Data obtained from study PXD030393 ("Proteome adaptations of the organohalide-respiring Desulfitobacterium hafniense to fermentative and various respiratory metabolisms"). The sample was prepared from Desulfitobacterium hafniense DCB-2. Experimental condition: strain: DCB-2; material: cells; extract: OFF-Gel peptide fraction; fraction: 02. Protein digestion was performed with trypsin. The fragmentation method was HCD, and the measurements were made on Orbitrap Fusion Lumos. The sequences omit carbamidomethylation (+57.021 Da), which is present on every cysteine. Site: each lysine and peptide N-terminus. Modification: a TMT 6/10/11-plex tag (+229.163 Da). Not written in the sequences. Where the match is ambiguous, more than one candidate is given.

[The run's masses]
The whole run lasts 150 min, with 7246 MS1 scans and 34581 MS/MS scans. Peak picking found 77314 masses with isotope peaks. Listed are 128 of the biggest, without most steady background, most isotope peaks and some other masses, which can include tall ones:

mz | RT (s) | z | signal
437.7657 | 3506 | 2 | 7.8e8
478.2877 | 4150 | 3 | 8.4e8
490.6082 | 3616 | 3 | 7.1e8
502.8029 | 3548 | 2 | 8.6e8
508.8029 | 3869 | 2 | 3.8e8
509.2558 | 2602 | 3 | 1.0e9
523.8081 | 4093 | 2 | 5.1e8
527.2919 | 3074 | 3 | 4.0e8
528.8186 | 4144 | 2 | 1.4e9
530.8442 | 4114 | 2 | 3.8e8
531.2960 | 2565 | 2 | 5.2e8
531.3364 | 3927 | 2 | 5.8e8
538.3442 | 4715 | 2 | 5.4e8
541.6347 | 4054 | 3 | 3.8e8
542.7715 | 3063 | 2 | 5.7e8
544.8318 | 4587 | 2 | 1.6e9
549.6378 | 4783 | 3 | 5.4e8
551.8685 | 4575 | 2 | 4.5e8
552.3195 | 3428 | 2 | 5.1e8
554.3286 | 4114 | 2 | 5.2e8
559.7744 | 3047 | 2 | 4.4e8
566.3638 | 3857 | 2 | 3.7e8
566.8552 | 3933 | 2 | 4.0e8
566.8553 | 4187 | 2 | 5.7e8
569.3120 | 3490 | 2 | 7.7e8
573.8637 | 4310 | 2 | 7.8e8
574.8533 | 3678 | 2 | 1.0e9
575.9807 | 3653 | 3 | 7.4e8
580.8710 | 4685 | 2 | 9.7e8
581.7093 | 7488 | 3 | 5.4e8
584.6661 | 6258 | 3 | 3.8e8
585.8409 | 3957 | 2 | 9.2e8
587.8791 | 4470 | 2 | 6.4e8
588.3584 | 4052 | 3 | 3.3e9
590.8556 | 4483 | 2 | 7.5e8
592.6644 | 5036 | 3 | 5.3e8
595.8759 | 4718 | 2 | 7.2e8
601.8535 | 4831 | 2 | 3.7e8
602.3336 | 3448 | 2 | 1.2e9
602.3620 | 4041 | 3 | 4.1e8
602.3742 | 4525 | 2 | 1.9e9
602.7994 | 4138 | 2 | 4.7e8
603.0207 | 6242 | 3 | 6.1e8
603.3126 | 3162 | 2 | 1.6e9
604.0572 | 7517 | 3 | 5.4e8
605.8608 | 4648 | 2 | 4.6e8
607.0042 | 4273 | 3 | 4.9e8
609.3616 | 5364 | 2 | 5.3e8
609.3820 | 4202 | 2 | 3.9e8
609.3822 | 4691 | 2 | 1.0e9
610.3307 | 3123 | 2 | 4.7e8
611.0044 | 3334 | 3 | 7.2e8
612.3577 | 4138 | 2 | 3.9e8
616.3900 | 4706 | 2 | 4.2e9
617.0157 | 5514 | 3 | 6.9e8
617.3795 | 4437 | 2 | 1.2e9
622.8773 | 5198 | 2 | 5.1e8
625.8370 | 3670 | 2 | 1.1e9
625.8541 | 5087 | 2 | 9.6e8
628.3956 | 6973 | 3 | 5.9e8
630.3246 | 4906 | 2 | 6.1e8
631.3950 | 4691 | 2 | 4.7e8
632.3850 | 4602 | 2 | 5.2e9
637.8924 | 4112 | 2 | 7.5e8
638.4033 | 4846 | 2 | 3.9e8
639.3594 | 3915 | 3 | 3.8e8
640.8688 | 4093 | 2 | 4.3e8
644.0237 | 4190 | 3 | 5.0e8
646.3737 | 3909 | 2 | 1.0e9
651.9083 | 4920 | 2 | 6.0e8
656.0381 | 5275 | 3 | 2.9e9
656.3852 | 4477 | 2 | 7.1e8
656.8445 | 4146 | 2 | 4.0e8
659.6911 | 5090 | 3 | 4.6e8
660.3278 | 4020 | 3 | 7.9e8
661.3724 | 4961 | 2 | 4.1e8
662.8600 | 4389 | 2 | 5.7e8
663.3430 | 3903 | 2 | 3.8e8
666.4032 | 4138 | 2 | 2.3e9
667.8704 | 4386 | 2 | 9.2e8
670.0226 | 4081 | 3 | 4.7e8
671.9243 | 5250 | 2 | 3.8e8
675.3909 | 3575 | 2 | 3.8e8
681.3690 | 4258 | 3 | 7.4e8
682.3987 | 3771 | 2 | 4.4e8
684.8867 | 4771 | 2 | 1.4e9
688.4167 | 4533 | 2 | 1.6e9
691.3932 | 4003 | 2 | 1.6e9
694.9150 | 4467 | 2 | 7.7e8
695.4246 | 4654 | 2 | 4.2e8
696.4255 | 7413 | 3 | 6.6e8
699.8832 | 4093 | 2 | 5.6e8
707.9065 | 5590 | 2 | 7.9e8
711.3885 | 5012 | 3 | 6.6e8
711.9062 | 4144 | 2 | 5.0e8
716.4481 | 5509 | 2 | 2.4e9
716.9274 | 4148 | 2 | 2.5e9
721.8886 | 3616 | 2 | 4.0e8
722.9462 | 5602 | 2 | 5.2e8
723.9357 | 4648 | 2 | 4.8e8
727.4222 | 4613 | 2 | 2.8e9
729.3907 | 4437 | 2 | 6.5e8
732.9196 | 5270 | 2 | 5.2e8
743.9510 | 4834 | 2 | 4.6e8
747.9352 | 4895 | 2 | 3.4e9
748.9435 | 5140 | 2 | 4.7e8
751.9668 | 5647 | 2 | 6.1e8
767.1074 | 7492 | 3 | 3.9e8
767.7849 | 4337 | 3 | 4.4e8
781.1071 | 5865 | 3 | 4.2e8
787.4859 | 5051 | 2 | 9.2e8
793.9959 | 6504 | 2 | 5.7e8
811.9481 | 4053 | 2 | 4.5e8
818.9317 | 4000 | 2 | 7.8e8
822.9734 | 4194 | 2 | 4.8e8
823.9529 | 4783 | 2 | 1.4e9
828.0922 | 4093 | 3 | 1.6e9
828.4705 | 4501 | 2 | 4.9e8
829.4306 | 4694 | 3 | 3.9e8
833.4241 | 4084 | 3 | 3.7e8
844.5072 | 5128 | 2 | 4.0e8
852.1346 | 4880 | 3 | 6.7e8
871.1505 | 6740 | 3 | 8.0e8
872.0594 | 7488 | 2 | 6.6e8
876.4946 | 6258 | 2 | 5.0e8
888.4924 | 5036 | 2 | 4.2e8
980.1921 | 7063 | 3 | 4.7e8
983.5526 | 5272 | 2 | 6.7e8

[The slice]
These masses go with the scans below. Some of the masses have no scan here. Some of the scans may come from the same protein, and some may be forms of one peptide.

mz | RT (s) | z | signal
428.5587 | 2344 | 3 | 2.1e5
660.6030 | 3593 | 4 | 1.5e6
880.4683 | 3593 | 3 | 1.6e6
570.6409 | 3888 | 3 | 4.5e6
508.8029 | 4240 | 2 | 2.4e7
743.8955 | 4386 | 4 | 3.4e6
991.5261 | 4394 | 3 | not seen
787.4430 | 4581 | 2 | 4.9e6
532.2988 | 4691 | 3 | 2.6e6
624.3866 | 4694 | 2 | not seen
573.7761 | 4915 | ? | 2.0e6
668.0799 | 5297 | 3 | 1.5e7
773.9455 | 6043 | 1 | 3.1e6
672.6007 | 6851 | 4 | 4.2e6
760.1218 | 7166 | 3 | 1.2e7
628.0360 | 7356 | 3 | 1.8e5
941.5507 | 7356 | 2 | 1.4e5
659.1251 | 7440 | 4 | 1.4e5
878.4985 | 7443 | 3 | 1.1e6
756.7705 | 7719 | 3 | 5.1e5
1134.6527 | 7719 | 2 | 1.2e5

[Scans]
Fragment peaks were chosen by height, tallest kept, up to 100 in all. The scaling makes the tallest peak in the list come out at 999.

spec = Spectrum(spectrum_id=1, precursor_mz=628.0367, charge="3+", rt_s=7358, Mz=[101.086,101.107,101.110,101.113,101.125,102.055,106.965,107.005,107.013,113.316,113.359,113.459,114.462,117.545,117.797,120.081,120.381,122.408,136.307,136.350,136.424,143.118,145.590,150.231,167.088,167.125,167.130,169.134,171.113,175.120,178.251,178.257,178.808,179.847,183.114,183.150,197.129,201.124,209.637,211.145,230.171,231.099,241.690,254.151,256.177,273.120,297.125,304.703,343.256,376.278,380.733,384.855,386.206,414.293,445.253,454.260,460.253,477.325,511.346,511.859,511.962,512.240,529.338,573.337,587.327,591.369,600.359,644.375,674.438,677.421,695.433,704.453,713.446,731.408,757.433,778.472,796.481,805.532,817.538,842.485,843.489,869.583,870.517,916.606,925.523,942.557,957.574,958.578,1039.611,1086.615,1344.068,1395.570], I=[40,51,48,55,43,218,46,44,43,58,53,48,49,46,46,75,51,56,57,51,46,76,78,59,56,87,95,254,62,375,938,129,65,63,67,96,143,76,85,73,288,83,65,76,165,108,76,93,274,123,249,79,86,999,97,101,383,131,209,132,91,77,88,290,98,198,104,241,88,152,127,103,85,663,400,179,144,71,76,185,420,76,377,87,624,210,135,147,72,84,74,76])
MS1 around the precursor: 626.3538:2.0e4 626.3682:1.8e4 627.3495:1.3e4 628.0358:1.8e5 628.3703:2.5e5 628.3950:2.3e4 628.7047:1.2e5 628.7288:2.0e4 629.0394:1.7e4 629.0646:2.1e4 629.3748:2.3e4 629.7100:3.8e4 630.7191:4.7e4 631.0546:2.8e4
Match: LAPPSTEILSALGLDR (99%)
Source protein: Periplasmic binding protein (Dhaf_3249, B8G1L5)
Peak annotations: 175.120 y1, 460.253 y4, 573.337 y5, 644.375 y6, 731.408 y7, 957.574 y9, 1086.615 y10, 343.256 b1, 414.293 b2, 511.346 b3, 695.433 b5, 796.481 b6, 925.523 b7, 273.120 y2-NH3, 386.206 y3-NH3, 677.421 b5-H2O, 778.472 b6-H2O, 512.240 int. PPSTE, 102.055 imm E, 230.171 tag ion, 958.578 y9 isotope

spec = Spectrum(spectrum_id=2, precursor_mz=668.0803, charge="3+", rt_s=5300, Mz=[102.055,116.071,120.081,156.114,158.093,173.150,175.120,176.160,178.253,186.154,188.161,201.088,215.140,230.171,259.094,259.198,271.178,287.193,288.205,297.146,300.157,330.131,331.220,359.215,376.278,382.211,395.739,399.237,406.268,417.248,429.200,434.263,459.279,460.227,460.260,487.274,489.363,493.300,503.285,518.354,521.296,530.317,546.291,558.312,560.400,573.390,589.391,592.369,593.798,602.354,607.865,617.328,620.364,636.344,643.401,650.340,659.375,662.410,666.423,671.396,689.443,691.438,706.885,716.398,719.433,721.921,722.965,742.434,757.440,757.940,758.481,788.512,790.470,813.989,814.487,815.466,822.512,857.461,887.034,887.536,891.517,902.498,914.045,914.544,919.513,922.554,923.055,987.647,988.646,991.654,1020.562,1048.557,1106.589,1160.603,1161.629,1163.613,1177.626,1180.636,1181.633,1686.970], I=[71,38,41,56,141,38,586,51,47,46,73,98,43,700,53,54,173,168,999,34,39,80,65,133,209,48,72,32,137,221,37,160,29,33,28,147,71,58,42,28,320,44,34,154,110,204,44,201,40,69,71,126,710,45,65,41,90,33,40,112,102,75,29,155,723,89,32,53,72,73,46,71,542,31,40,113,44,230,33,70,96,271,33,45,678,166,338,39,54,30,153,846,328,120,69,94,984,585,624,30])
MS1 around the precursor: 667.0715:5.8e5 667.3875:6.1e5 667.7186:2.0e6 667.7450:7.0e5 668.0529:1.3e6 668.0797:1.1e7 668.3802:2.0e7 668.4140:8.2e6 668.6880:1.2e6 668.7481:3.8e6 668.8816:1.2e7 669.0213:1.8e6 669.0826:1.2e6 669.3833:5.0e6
Match: EQAIADKVEAIK (90%)
Source protein: Periplasmic binding protein (Dhaf_3249, B8G1L5)
Peak annotations: 376.278 y1, 489.363 y2, 560.400 y3, 689.443 y4, 788.512 y5, 573.390 y6(2+), 666.423 y8(2+), 722.965 y9(2+), 758.481 y10(2+), 822.512 y11(2+), 359.215 b1, 487.274 b2, 558.312 b3, 671.396 b4, 742.434 b5, 857.461 b6, 607.865 b7(2+), 721.921 b9(2+), 757.440 b10(2+), 813.989 b11(2+), 331.220 a1, 459.279 a2, 530.317 a3, 643.401 a4, 662.410 precursor-NH3(3+), 102.055 imm E, 230.171 tag ion, 757.940 b10(2+) isotope, 814.487 b11(2+) isotope
Looks chimeric with: GFSVVAEEIR (2+, m/z 668.38): 175.120 y1, 288.205 y2, 417.248 y3, 434.263 b2, 521.296 b3, 546.291 y4, 617.328 y5, 620.364 b4, 716.398 y6, 719.433 b5, 790.470 b6, 815.466 y7, 902.498 y8, 919.513 b7, 1048.557 b8

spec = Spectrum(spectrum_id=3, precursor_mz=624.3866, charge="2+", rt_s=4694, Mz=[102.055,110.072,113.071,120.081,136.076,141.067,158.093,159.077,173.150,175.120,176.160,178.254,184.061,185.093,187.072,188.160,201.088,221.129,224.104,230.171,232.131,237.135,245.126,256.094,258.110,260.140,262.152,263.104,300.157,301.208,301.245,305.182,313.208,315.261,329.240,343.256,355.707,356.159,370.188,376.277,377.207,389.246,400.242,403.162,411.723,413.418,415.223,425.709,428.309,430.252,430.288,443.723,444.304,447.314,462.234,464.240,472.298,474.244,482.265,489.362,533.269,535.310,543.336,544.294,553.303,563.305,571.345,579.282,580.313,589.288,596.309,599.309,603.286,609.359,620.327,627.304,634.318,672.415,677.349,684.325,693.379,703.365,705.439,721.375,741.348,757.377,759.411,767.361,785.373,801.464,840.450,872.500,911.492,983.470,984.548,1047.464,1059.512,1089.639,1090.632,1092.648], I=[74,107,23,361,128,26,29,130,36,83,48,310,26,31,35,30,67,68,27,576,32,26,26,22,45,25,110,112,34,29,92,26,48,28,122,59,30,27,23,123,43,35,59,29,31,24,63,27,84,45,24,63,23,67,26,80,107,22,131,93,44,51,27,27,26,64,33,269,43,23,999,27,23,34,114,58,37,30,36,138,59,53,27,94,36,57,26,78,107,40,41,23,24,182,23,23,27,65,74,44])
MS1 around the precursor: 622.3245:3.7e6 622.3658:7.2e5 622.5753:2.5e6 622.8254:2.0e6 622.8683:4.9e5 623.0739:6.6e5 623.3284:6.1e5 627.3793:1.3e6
Match: AEITDLK (35%)
Source protein: histidine kinase (Dhaf_2790, B8FX95), if the peptide is right
Peak annotations: 376.277 y1, 489.362 y2, 705.439 y4, 301.208 b1, 430.252 b2, 543.336 b3, 759.411 b5, 872.500 b6, 102.055 imm E, 230.171 tag ion

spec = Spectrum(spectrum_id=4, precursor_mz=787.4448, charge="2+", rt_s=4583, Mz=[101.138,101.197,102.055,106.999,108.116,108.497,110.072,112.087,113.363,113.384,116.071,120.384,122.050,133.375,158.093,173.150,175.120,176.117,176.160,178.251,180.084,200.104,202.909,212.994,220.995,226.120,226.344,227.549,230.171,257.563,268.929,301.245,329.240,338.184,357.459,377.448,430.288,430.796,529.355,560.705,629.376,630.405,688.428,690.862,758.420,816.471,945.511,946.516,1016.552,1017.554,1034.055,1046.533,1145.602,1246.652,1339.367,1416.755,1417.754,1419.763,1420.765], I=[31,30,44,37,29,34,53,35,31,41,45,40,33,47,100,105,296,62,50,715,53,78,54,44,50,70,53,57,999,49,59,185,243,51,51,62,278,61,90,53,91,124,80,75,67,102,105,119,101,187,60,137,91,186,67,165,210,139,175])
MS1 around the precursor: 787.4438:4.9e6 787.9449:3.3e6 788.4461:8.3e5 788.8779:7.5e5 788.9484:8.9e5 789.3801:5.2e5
Match: VTVTGEEALAQAR (99%)
Source protein: Glutamyl-tRNA(Gln) amidotransferase subunit A (gatA, B8FXM3)
Peak annotations: 175.120 y1, 629.376 y6, 758.420 y7, 329.240 b1, 430.288 b2, 529.355 b3, 630.405 b4, 816.471 b6, 945.511 b7, 1016.552 b8, 158.093 y1-NH3, 301.245 a1, 102.055 imm E, 112.087 imm R-NH3, 230.171 tag ion, 946.516 b7 isotope

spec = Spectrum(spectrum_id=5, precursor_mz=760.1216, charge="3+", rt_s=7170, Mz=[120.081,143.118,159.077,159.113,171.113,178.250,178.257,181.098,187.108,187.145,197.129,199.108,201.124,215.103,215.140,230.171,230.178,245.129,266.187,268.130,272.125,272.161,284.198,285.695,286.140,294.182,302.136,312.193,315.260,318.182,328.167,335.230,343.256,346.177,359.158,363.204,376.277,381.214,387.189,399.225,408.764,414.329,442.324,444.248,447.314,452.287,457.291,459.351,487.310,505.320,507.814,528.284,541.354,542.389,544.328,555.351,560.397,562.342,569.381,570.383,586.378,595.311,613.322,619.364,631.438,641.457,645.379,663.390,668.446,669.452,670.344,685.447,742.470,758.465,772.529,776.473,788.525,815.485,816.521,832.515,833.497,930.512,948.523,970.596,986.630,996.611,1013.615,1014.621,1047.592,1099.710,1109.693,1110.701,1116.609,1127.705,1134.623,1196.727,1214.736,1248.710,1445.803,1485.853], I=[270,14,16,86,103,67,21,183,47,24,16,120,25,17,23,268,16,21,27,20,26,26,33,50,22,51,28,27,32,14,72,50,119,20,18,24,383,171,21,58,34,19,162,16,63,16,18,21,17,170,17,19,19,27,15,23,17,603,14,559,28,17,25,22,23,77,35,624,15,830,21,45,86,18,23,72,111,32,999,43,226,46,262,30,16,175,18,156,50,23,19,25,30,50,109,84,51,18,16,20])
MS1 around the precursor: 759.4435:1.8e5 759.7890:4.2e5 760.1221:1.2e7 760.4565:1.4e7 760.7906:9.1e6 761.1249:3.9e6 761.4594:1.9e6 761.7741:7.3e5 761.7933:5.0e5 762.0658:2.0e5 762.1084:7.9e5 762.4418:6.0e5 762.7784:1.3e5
Match: no reliable match

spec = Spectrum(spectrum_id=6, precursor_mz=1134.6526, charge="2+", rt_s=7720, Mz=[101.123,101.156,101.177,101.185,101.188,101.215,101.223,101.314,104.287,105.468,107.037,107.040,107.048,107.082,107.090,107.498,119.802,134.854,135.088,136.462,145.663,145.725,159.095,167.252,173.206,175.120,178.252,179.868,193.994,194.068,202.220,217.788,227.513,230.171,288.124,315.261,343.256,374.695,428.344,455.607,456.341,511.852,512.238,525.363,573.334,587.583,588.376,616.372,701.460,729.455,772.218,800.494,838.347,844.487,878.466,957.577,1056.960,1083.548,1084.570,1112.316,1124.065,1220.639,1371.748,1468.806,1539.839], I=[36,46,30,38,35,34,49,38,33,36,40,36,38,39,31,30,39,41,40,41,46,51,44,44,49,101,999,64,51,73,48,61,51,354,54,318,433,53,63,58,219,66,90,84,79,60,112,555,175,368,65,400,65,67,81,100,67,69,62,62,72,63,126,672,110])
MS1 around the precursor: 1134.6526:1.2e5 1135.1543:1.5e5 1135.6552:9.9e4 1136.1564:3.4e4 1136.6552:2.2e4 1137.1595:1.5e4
Relative to scan 1, the neutral mass is about 386.20 Da heavier. The peaks in common include that scan's b1, y1, y5 and y9. Moved by the same mass: scan 1's b2 to 800.494 (b5 here).
Match: IICLAPPSTEILSALGLDR (99%)
Source protein: Periplasmic binding protein (Dhaf_3249, B8G1L5)
Peak annotations: 175.120 y1, 573.334 y5, 844.487 y8, 957.577 y9, 1371.748 y13, 1468.806 y14, 1539.839 y15, 343.256 b1, 456.341 b2, 616.372 b3, 729.455 b4, 800.494 b5, 315.261 a1, 428.344 a2, 588.376 a3, 701.460 a4, 512.238 int. PPSTE, 230.171 tag ion

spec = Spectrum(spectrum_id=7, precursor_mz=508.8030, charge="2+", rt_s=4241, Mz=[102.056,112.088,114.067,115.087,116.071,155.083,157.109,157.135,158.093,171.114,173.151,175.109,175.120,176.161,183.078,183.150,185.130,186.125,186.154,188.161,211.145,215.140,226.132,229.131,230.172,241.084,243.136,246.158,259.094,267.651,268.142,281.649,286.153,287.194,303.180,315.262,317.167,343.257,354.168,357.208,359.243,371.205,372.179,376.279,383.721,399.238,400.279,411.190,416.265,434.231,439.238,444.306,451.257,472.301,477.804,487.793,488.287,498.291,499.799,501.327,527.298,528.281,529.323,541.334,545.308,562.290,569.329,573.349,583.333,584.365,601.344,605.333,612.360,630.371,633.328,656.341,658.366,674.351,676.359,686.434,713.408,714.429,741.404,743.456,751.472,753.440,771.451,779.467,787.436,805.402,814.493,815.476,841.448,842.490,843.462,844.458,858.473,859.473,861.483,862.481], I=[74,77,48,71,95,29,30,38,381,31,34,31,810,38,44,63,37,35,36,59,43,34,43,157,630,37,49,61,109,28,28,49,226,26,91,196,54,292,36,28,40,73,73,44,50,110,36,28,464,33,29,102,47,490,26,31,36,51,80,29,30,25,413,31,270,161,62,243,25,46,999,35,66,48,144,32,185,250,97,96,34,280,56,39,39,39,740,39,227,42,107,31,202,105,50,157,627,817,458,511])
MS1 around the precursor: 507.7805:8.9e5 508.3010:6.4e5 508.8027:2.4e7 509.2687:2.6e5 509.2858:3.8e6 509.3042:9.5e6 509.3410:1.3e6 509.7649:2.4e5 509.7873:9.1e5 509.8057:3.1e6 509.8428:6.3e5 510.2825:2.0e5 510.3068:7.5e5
Match: LEELGAR (99%)
Source protein: Glutamyl-tRNA(Gln) amidotransferase subunit A (gatA, B8FXM3)
Peak annotations: 175.120 y1, 246.158 y2, 303.180 y3, 416.265 y4, 545.308 y5, 674.351 y6, 343.257 b1, 472.301 b2, 601.344 b3, 714.429 b4, 771.451 b5, 842.490 b6, 157.109 y1-H2O, 158.093 y1-NH3, 229.131 y2-NH3, 286.153 y3-NH3, 399.238 y4-NH3, 527.298 y5-H2O, 528.281 y5-NH3, 656.341 y6-H2O, 583.333 b3-H2O, 753.440 b5-H2O, 315.262 a1, 444.306 a2, 573.349 a3, 686.434 a4, 743.456 a5, 814.493 a6, 499.799 precursor-H2O(2+), 171.114 int. LG, 215.140 int. EL-CO, 241.084 int. EE-H2O, 243.136 int. EL, 259.094 int. EE, 354.168 int. EEL-H2O, 372.179 int. EEL, 102.056 imm E, 112.088 imm R-NH3, 230.172 tag ion

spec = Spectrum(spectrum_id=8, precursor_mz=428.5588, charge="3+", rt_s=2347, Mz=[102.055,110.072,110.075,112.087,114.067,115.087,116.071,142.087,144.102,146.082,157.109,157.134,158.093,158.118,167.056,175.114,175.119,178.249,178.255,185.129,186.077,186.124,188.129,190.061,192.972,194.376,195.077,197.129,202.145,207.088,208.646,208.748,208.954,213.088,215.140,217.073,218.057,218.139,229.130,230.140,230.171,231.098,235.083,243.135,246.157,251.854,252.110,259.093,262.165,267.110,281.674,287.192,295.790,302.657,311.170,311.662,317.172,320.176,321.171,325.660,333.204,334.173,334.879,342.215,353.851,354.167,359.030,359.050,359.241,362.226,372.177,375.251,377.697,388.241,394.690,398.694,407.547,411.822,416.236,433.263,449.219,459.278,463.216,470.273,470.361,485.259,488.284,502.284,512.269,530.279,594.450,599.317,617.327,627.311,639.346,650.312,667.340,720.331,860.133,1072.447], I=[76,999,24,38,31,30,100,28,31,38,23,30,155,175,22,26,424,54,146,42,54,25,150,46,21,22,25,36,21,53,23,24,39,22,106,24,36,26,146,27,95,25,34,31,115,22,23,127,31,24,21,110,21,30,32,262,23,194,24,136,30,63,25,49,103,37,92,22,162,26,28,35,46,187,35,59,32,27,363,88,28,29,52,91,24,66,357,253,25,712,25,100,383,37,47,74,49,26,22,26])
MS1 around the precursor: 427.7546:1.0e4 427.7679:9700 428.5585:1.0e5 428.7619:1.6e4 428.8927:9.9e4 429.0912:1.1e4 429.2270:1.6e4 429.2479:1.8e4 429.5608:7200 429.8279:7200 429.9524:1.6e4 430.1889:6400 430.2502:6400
Match: GENHEEIAR (99%)
Source protein: UDP-N-acetylmuramate--L-alanine ligase (murC, Q24ZG1)
Peak annotations: 175.119 y1, 246.157 y2, 359.241 y3, 488.284 y4, 617.327 y5, 377.697 y6(2+), 287.192 b1, 416.236 b2, 530.279 b3, 667.340 b4, 334.173 b4(2+), 398.694 b5(2+), 463.216 b6(2+), 157.109 y1-H2O, 158.093 y1-NH3, 229.130 y2-NH3, 342.215 y3-NH3, 470.273 y4-H2O, 599.317 y5-H2O, 512.269 b3-H2O, 650.312 b4-NH3, 325.660 b4-NH3(2+), 388.241 a2, 502.284 a3, 639.346 a4, 157.134 int. IA-CO, 185.129 int. IA, 215.140 int. EI-CO, 231.098 int. EE-CO, 243.135 int. EI, 252.110 int. NH, 259.093 int. EE, 267.110 int. HE, 354.167 int. EEI-H2O, 372.177 int. EEI, 102.055 imm E, 110.072 imm H, 112.087 imm R-NH3, 230.171 tag ion

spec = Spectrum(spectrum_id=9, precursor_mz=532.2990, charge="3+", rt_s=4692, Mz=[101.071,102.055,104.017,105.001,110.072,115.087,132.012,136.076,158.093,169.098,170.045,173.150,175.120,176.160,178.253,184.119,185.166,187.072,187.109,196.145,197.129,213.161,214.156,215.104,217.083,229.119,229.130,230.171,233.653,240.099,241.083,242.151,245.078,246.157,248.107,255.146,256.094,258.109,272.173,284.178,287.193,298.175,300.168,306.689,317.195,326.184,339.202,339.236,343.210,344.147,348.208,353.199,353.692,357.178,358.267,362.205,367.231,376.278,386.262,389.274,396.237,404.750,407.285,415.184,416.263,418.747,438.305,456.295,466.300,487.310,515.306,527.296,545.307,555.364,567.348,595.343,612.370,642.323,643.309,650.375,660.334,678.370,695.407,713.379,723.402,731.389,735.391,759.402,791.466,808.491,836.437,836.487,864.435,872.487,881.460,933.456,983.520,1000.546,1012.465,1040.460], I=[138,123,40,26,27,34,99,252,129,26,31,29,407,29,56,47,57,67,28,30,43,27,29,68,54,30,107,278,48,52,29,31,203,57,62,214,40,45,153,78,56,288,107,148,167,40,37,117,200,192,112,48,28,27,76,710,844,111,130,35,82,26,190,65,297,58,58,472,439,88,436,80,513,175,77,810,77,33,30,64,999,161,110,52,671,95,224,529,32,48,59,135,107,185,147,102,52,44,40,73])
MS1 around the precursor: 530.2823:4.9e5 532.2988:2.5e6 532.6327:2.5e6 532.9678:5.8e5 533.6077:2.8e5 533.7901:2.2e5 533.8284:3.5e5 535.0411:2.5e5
Match: HVEQLVDEVAAR (99%)
Source protein: DUF3842 family protein (Dhaf_3632, B8FQW2)
Peak annotations: 175.120 y1, 246.157 y2, 317.195 y3, 416.263 y4, 545.307 y5, 660.334 y6, 759.402 y7, 872.487 y8, 1000.546 y9, 367.231 b1, 184.119 b1(2+), 466.300 b2, 233.653 b2(2+), 595.343 b3, 298.175 b3(2+), 723.402 b4, 362.205 b4(2+), 836.487 b5, 418.747 b5(2+), 158.093 y1-NH3, 229.130 y2-NH3, 300.168 y3-NH3, 527.296 y5-H2O, 642.323 y6-H2O, 643.309 y6-NH3, 983.520 y9-NH3, 353.199 b4-H2O(2+), 353.692 b4-NH3(2+), 339.236 a1, 438.305 a2, 567.348 a3, 695.407 a4, 808.491 a5, 185.166 int. LV-CO, 187.109 int. VD-CO, 213.161 int. LV, 214.156 int. QL-CO, 215.104 int. VD, 217.083 int. DE-CO, 229.119 int. VE, 240.099 int. EQ-H2O, 242.151 int. QL, 245.078 int. DE, 258.109 int. EQ, 344.147 int. VDE, 357.178 int. VEQ, 415.184 int. DEVA, 101.071 imm Q, 102.055 imm E, 110.072 imm H, 230.171 tag ion

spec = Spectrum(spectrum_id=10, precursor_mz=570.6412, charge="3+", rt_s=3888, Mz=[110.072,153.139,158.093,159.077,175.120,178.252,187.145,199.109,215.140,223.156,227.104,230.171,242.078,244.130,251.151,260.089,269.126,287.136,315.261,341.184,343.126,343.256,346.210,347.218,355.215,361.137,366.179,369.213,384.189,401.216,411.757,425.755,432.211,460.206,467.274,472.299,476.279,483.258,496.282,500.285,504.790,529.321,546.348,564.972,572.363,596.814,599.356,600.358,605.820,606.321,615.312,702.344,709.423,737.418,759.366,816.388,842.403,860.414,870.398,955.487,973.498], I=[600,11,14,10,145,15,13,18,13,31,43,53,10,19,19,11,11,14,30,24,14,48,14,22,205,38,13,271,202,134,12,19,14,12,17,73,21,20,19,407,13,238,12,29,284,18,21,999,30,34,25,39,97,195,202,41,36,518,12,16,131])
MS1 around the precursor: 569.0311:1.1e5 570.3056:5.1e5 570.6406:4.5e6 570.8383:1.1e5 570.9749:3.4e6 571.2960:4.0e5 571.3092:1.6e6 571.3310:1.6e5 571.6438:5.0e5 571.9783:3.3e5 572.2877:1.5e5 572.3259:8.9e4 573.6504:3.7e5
Match: IEGAHITGSDVPER (99%)
Source protein: UDP-N-acetylmuramate--L-alanine ligase (murC, Q24ZG1)
Peak annotations: 175.120 y1, 401.216 y3, 500.285 y4, 615.312 y5, 702.344 y6, 759.366 y7, 860.414 y8, 973.498 y9, 343.256 b1, 472.299 b2, 529.321 b3, 600.358 b4, 737.418 b5, 369.213 b5(2+), 425.755 b6(2+), 476.279 b7(2+), 504.790 b8(2+), 605.820 b10(2+), 158.093 y1-NH3, 287.136 y2-NH3, 384.189 y3-NH3, 483.258 y4-NH3, 842.403 y8-H2O, 955.487 y9-H2O, 467.274 b7-H2O(2+), 596.814 b10-H2O(2+), 315.261 a1, 572.363 a4, 709.423 a5, 159.077 int. TG, 187.145 int. IT-CO, 199.109 int. PE-CO, 215.140 int. IT, 223.156 int. HI-CO, 227.104 int. PE, 242.078 int. GSD-H2O, 251.151 int. HI, 260.089 int. GSD, 361.137 int. TGSD, 110.072 imm H, 230.171 tag ion, 606.321 b10(2+) isotope

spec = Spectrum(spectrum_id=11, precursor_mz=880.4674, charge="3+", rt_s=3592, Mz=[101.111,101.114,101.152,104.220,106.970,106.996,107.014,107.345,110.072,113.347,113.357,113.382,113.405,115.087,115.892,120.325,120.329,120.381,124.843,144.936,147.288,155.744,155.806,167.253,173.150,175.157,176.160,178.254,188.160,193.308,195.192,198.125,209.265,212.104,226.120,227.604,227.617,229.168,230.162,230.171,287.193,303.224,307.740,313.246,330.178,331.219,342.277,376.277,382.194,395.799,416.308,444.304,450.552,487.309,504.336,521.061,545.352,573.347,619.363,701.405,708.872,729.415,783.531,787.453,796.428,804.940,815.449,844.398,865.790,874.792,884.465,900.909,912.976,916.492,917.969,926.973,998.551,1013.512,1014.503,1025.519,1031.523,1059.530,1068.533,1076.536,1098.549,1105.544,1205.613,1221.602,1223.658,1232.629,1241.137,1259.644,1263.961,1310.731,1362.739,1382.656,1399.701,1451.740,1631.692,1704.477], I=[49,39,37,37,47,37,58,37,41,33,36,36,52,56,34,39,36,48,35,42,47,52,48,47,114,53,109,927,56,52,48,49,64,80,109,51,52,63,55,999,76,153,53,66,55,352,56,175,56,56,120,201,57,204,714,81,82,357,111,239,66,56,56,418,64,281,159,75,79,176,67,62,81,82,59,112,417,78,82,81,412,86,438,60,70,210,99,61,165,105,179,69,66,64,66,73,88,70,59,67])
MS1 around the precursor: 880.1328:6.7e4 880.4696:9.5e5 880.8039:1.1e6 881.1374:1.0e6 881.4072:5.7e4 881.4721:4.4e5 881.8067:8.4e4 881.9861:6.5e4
Match: TLEQNTDQTRPQPNPADQK (99%)
Source protein: Glutamyl-tRNA(Gln) amidotransferase subunit A (gatA, B8FXM3)
Peak annotations: 376.277 y1, 504.336 y2, 619.363 y3, 787.453 y5, 998.551 y7, 1223.658 y9, 804.940 y12(2+), 912.976 y14(2+), 1098.549 y17(2+), 331.219 b1, 444.304 b2, 573.347 b3, 701.405 b4, 815.449 b5, 916.492 b6, 1031.523 b7, 708.872 b10(2+), 926.973 b14(2+), 1068.533 b17(2+), 487.309 y2-NH3, 884.465 y6-NH3, 1362.739 y10-NH3, 796.428 y12-NH3(2+), 1025.519 y16-NH3(2+), 1013.512 b7-H2O, 1014.503 b7-NH3, 1399.701 b10-NH3, 917.969 b14-H2O(2+), 1059.530 b17-H2O(2+), 303.224 a1, 416.308 a2, 545.352 a3, 874.792 precursor-NH3(3+), 198.125 int. PQ-CO, 212.104 int. PN, 226.120 int. PQ, 230.171 tag ion

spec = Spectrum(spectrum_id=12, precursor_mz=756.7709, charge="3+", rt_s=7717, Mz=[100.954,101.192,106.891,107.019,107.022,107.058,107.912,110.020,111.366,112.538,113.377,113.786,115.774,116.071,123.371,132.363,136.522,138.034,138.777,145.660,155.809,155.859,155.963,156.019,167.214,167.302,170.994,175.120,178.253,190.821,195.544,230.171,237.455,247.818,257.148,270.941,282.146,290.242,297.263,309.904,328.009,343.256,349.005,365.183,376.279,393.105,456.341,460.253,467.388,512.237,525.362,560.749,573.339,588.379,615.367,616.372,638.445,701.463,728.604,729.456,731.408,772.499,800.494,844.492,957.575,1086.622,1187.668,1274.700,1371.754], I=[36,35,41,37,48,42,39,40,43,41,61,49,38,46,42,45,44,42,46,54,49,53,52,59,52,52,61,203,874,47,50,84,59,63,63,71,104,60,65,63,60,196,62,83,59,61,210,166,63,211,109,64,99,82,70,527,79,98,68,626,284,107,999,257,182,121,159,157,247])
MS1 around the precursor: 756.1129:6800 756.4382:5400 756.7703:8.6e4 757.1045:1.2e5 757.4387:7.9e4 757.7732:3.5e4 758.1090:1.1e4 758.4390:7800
The same neutral mass as scan 6, in a different charge state and at about the same time. The peaks in common include scan 6's b3, b4, b5, y1, y5, y8, y9 and y13.
Match: IICLAPPSTEILSALGLDR (99%)
Source protein: Periplasmic binding protein (Dhaf_3249, B8G1L5)
Peak annotations: 175.120 y1, 460.253 y4, 573.339 y5, 731.408 y7, 844.492 y8, 957.575 y9, 1086.622 y10, 1187.668 y11, 1274.700 y12, 1371.754 y13, 343.256 b1, 456.341 b2, 616.372 b3, 729.456 b4, 800.494 b5, 588.379 a3, 701.463 a4, 772.499 a5, 282.146 int. PPS, 512.237 int. PPSTE, 230.171 tag ion

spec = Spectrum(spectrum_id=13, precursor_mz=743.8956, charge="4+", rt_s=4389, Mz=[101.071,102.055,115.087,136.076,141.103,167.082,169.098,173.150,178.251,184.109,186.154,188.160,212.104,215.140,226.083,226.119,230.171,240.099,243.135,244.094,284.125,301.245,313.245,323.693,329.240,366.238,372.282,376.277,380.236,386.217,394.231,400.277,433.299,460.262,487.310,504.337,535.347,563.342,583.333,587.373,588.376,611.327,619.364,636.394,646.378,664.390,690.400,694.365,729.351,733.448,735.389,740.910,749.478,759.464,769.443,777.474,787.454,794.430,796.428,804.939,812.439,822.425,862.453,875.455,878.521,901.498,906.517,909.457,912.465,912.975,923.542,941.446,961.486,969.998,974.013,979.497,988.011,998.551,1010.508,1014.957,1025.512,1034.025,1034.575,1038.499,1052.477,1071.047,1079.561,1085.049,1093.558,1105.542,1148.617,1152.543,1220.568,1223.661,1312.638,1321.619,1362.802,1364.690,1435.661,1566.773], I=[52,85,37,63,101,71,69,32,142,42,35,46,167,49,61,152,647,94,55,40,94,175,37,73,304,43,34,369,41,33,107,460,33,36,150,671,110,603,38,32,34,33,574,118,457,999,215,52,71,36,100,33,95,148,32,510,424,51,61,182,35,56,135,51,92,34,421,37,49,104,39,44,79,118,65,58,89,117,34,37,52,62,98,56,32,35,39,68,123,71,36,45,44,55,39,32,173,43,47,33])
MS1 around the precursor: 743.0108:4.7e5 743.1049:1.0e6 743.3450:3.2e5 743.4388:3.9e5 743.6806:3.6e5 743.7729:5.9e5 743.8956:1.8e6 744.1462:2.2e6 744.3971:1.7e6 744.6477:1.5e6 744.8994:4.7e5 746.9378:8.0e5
Against scan 11, the neutral mass is about 333.17 Da heavier. Recurring here: that scan's y1, y2, y3, y5, y7, y9, y12(2+) and y14(2+). Shifted by that mass: scan 11's b1 to 664.390 (b4 here), b2 to 777.474 (b5 here), b3 to 906.517 (b6 here), b4 to 1034.575 (b7 here), b5 to 1148.617 (b8 here).
Match: VAYTLEQNTDQTRPQPNPADQK (99%)
Source protein: Glutamyl-tRNA(Gln) amidotransferase subunit A (gatA, B8FXM3)
Peak annotations: 376.277 y1, 504.337 y2, 619.364 y3, 690.400 y4, 787.454 y5, 394.231 y5(2+), 901.498 y6, 998.551 y7, 1223.661 y9, 740.910 y11(2+), 804.939 y12(2+), 862.453 y13(2+), 912.975 y14(2+), 969.998 y15(2+), 1034.025 y16(2+), 329.240 b1, 400.277 b2, 563.342 b3, 664.390 b4, 777.474 b5, 906.517 b6, 1034.575 b7, 1148.617 b8, 1364.690 b10, 875.455 b13(2+), 988.011 b15(2+), 1093.558 b17(2+), 487.310 y2-NH3, 769.443 y5-H2O, 796.428 y12-NH3(2+), 961.486 y15-NH3(2+), 1025.512 y16-NH3(2+), 646.378 b4-H2O, 759.464 b5-H2O, 979.497 b15-NH3(2+), 1085.049 b17-NH3(2+), 301.245 a1, 372.282 a2, 535.347 a3, 636.394 a4, 749.478 a5, 878.521 a6, 141.103 int. PA-CO, 169.098 int. PA, 184.109 int. PN-CO, 212.104 int. PN, 215.140 int. TL, 226.119 int. PQ, 243.135 int. LE, 244.094 int. DQ, 284.125 int. PAD, 386.217 int. QTR, 101.071 imm Q, 102.055 imm E, 136.076 imm Y, 230.171 tag ion

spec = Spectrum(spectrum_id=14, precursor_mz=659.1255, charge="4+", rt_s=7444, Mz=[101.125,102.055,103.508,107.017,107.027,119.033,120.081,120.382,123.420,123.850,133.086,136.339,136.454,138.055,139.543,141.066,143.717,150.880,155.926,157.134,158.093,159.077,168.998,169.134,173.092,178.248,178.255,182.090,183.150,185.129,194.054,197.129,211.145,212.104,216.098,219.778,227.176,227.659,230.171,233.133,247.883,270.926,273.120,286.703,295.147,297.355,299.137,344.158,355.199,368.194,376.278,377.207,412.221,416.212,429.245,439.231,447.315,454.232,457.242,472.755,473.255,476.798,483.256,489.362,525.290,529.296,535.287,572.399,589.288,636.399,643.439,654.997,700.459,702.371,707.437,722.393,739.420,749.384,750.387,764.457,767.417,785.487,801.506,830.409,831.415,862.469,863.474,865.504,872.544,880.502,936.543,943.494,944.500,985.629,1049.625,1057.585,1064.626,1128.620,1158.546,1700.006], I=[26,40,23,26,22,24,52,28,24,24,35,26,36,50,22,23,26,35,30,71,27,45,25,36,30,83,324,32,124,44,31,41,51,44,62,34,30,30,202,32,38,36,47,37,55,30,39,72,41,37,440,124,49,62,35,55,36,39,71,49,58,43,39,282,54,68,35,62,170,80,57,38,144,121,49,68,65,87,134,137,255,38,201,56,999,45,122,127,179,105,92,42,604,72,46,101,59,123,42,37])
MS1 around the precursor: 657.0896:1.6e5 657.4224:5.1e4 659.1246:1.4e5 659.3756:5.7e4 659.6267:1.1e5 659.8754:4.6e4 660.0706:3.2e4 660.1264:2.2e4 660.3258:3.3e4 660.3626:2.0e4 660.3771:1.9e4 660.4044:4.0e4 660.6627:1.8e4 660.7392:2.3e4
Match: M(ox)PDLEILALGTNALATGAM(ox)LK (99%)
Source protein: DUF3842 family protein (Dhaf_3632, B8FQW2)
Peak annotations: 376.278 y1, 489.362 y2, 636.399 y3, 707.437 y4, 764.457 y5, 865.504 y6, 936.543 y7, 1049.625 y8, 377.207 b1, 589.288 b3, 702.371 b4, 831.415 b5, 944.500 b6, 1057.585 b7, 1128.620 b8, 572.399 y3-CH4SO, 643.439 y4-CH4SO, 700.459 y5-CH4SO, 801.506 y6-CH4SO, 872.544 y7-CH4SO, 985.629 y8-CH4SO, 525.290 b3-CH4SO, 767.417 b5-CH4SO, 880.502 b6-CH4SO, 1064.626 b8-CH4SO, 141.066 int. GT-H2O, 157.134 int. LA-CO, 159.077 int. GT, 173.092 int. AT, 185.129 int. LA, 216.098 int. TN, 227.176 int. IL, 273.120 int. GTN, 344.158 int. GTNA, 102.055 imm E, 230.171 tag ion

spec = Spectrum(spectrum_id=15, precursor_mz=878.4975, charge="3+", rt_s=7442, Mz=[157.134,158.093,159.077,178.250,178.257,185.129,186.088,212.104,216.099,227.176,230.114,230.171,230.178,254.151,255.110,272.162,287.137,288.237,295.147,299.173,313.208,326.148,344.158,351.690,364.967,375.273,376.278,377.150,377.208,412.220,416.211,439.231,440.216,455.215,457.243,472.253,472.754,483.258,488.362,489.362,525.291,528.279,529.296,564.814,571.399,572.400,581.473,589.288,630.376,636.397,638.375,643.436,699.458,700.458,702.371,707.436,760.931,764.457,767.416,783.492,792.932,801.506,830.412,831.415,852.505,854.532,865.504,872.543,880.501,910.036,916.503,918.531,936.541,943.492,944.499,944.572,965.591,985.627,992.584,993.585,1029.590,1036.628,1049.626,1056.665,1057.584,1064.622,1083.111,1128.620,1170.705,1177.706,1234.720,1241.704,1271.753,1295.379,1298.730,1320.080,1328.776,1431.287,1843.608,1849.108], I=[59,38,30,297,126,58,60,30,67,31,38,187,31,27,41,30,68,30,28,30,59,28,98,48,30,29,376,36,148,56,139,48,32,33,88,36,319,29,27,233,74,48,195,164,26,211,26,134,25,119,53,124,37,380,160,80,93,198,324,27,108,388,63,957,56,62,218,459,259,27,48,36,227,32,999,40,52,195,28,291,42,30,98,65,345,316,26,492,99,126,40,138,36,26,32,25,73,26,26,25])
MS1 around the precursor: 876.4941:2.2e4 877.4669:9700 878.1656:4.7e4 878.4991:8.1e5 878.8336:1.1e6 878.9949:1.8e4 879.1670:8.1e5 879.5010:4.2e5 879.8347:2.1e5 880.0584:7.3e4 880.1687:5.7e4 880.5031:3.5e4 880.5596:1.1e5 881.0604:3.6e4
Same neutral mass as scan 14, in a different charge state and at about the same time. The peaks in common include scan 14's y1, y2, y3, y4, y5, y6, y7 and y8.
Match: M(ox)PDLEILALGTNALATGAM(ox)LK (99%)
Source protein: DUF3842 family protein (Dhaf_3632, B8FQW2)
Peak annotations: 376.278 y1, 489.362 y2, 636.397 y3, 707.436 y4, 764.457 y5, 865.504 y6, 936.541 y7, 1049.626 y8, 377.208 b1, 589.288 b3, 702.371 b4, 831.415 b5, 944.499 b6, 1057.584 b7, 1128.620 b8, 1241.704 b9, 1298.730 b10, 572.400 y3-CH4SO, 643.436 y4-CH4SO, 700.458 y5-CH4SO, 801.506 y6-CH4SO, 872.543 y7-CH4SO, 918.531 y7-H2O, 985.627 y8-CH4SO, 1056.665 y9-CH4SO, 1170.705 y10-CH4SO, 1271.753 y11-CH4SO, 1328.776 y12-CH4SO, 525.291 b3-CH4SO, 638.375 b4-CH4SO, 767.416 b5-CH4SO, 880.501 b6-CH4SO, 993.585 b7-CH4SO, 1064.622 b8-CH4SO, 1177.706 b9-CH4SO, 1234.720 b10-CH4SO, 916.503 a6, 1029.590 a7, 157.134 int. LA-CO, 158.093 int. NA-CO, 159.077 int. GT, 185.129 int. LA, 186.088 int. NA, 212.104 int. ATG-H2O, 216.099 int. TN, 227.176 int. IL, 230.114 int. ATG, 254.151 int. LGT-H2O, 272.162 int. LGT, 287.137 int. TNA, 299.173 int. NAL, 344.158 int. GTNA, 377.150 int. TGAM(ox), 455.215 int. PDLE, 230.171 tag ion

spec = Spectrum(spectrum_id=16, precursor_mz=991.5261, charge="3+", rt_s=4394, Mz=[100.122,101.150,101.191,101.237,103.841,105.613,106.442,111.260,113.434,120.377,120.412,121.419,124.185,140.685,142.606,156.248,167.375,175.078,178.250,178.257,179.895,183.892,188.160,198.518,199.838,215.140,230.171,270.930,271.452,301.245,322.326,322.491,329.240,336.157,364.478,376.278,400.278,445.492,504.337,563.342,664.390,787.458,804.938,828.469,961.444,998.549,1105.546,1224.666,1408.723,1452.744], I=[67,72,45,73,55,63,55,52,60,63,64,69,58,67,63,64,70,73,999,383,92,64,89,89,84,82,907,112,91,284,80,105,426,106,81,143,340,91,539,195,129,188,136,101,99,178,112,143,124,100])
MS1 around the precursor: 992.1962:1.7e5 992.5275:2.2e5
The same neutral mass as scan 13, in a different charge state and at about the same time. Shared peaks include that scan's b2, b3, b4, y1, y2, y5, y7 and y12(2+).
Match: VAYTLEQNTDQTRPQPNPADQK (90%)
Source protein: Glutamyl-tRNA(Gln) amidotransferase subunit A (gatA, B8FXM3)
Peak annotations: 376.278 y1, 504.337 y2, 787.458 y5, 998.549 y7, 804.938 y12(2+), 329.240 b1, 400.278 b2, 563.342 b3, 664.390 b4, 301.245 a1, 336.157 int. AYT, 230.171 tag ion

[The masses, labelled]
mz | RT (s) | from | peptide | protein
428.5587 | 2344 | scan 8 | GENHEEIAR | murC
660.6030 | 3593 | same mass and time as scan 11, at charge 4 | TLEQNTDQTRPQPNPADQK | gatA
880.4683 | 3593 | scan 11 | TLEQNTDQTRPQPNPADQK | gatA
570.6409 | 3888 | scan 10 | IEGAHITGSDVPER | murC
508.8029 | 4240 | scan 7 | LEELGAR | gatA
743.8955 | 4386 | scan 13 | VAYTLEQNTDQTRPQPNPADQK | gatA
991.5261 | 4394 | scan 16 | VAYTLEQNTDQTRPQPNPADQK | gatA
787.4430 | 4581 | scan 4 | VTVTGEEALAQAR | gatA
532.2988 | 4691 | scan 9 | HVEQLVDEVAAR | DUF3842 family protein (B8FQW2)
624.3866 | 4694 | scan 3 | AEITDLK (only a guess) | histidine kinase (B8FX95), if the peptide is right
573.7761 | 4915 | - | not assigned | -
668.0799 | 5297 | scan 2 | EQAIADKVEAIK | Periplasmic binding protein (B8G1L5)
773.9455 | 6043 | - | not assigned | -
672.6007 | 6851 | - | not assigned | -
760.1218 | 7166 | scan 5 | not assigned | -
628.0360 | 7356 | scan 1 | LAPPSTEILSALGLDR | Periplasmic binding protein (B8G1L5)
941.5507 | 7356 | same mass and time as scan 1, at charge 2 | LAPPSTEILSALGLDR | Periplasmic binding protein (B8G1L5)
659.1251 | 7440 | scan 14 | M(ox)PDLEILALGTNALATGAM(ox)LK | DUF3842 family protein (B8FQW2)
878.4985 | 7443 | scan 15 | M(ox)PDLEILALGTNALATGAM(ox)LK | DUF3842 family protein (B8FQW2)
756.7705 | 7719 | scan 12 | IICLAPPSTEILSALGLDR | Periplasmic binding protein (B8G1L5)
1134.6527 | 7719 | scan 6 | IICLAPPSTEILSALGLDR | Periplasmic binding protein (B8G1L5)

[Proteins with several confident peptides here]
- Scans 1, 2, 6 and 12: 3 peptides of Periplasmic binding protein (Dhaf_3249, B8G1L5). These scans cover residues 70-88 and 189-200 of its 322 residues.
- Scans 4, 7, 11, 13 and 16: 4 peptides of Glutamyl-tRNA(Gln) amidotransferase subunit A (gatA, B8FXM3). These scans cover residues 44-56, 290-296 and 470-491 of its 491 residues.
- Scans 8 and 10: 2 peptides of UDP-N-acetylmuramate--L-alanine ligase (murC, Q24ZG1). These scans cover residues 25-38 and 73-81 of its 449 residues.
- Scans 9, 14 and 15: 2 peptides of DUF3842 family protein (Dhaf_3632, B8FQW2). These scans cover residues 25-45 and 122-133 of its 136 residues.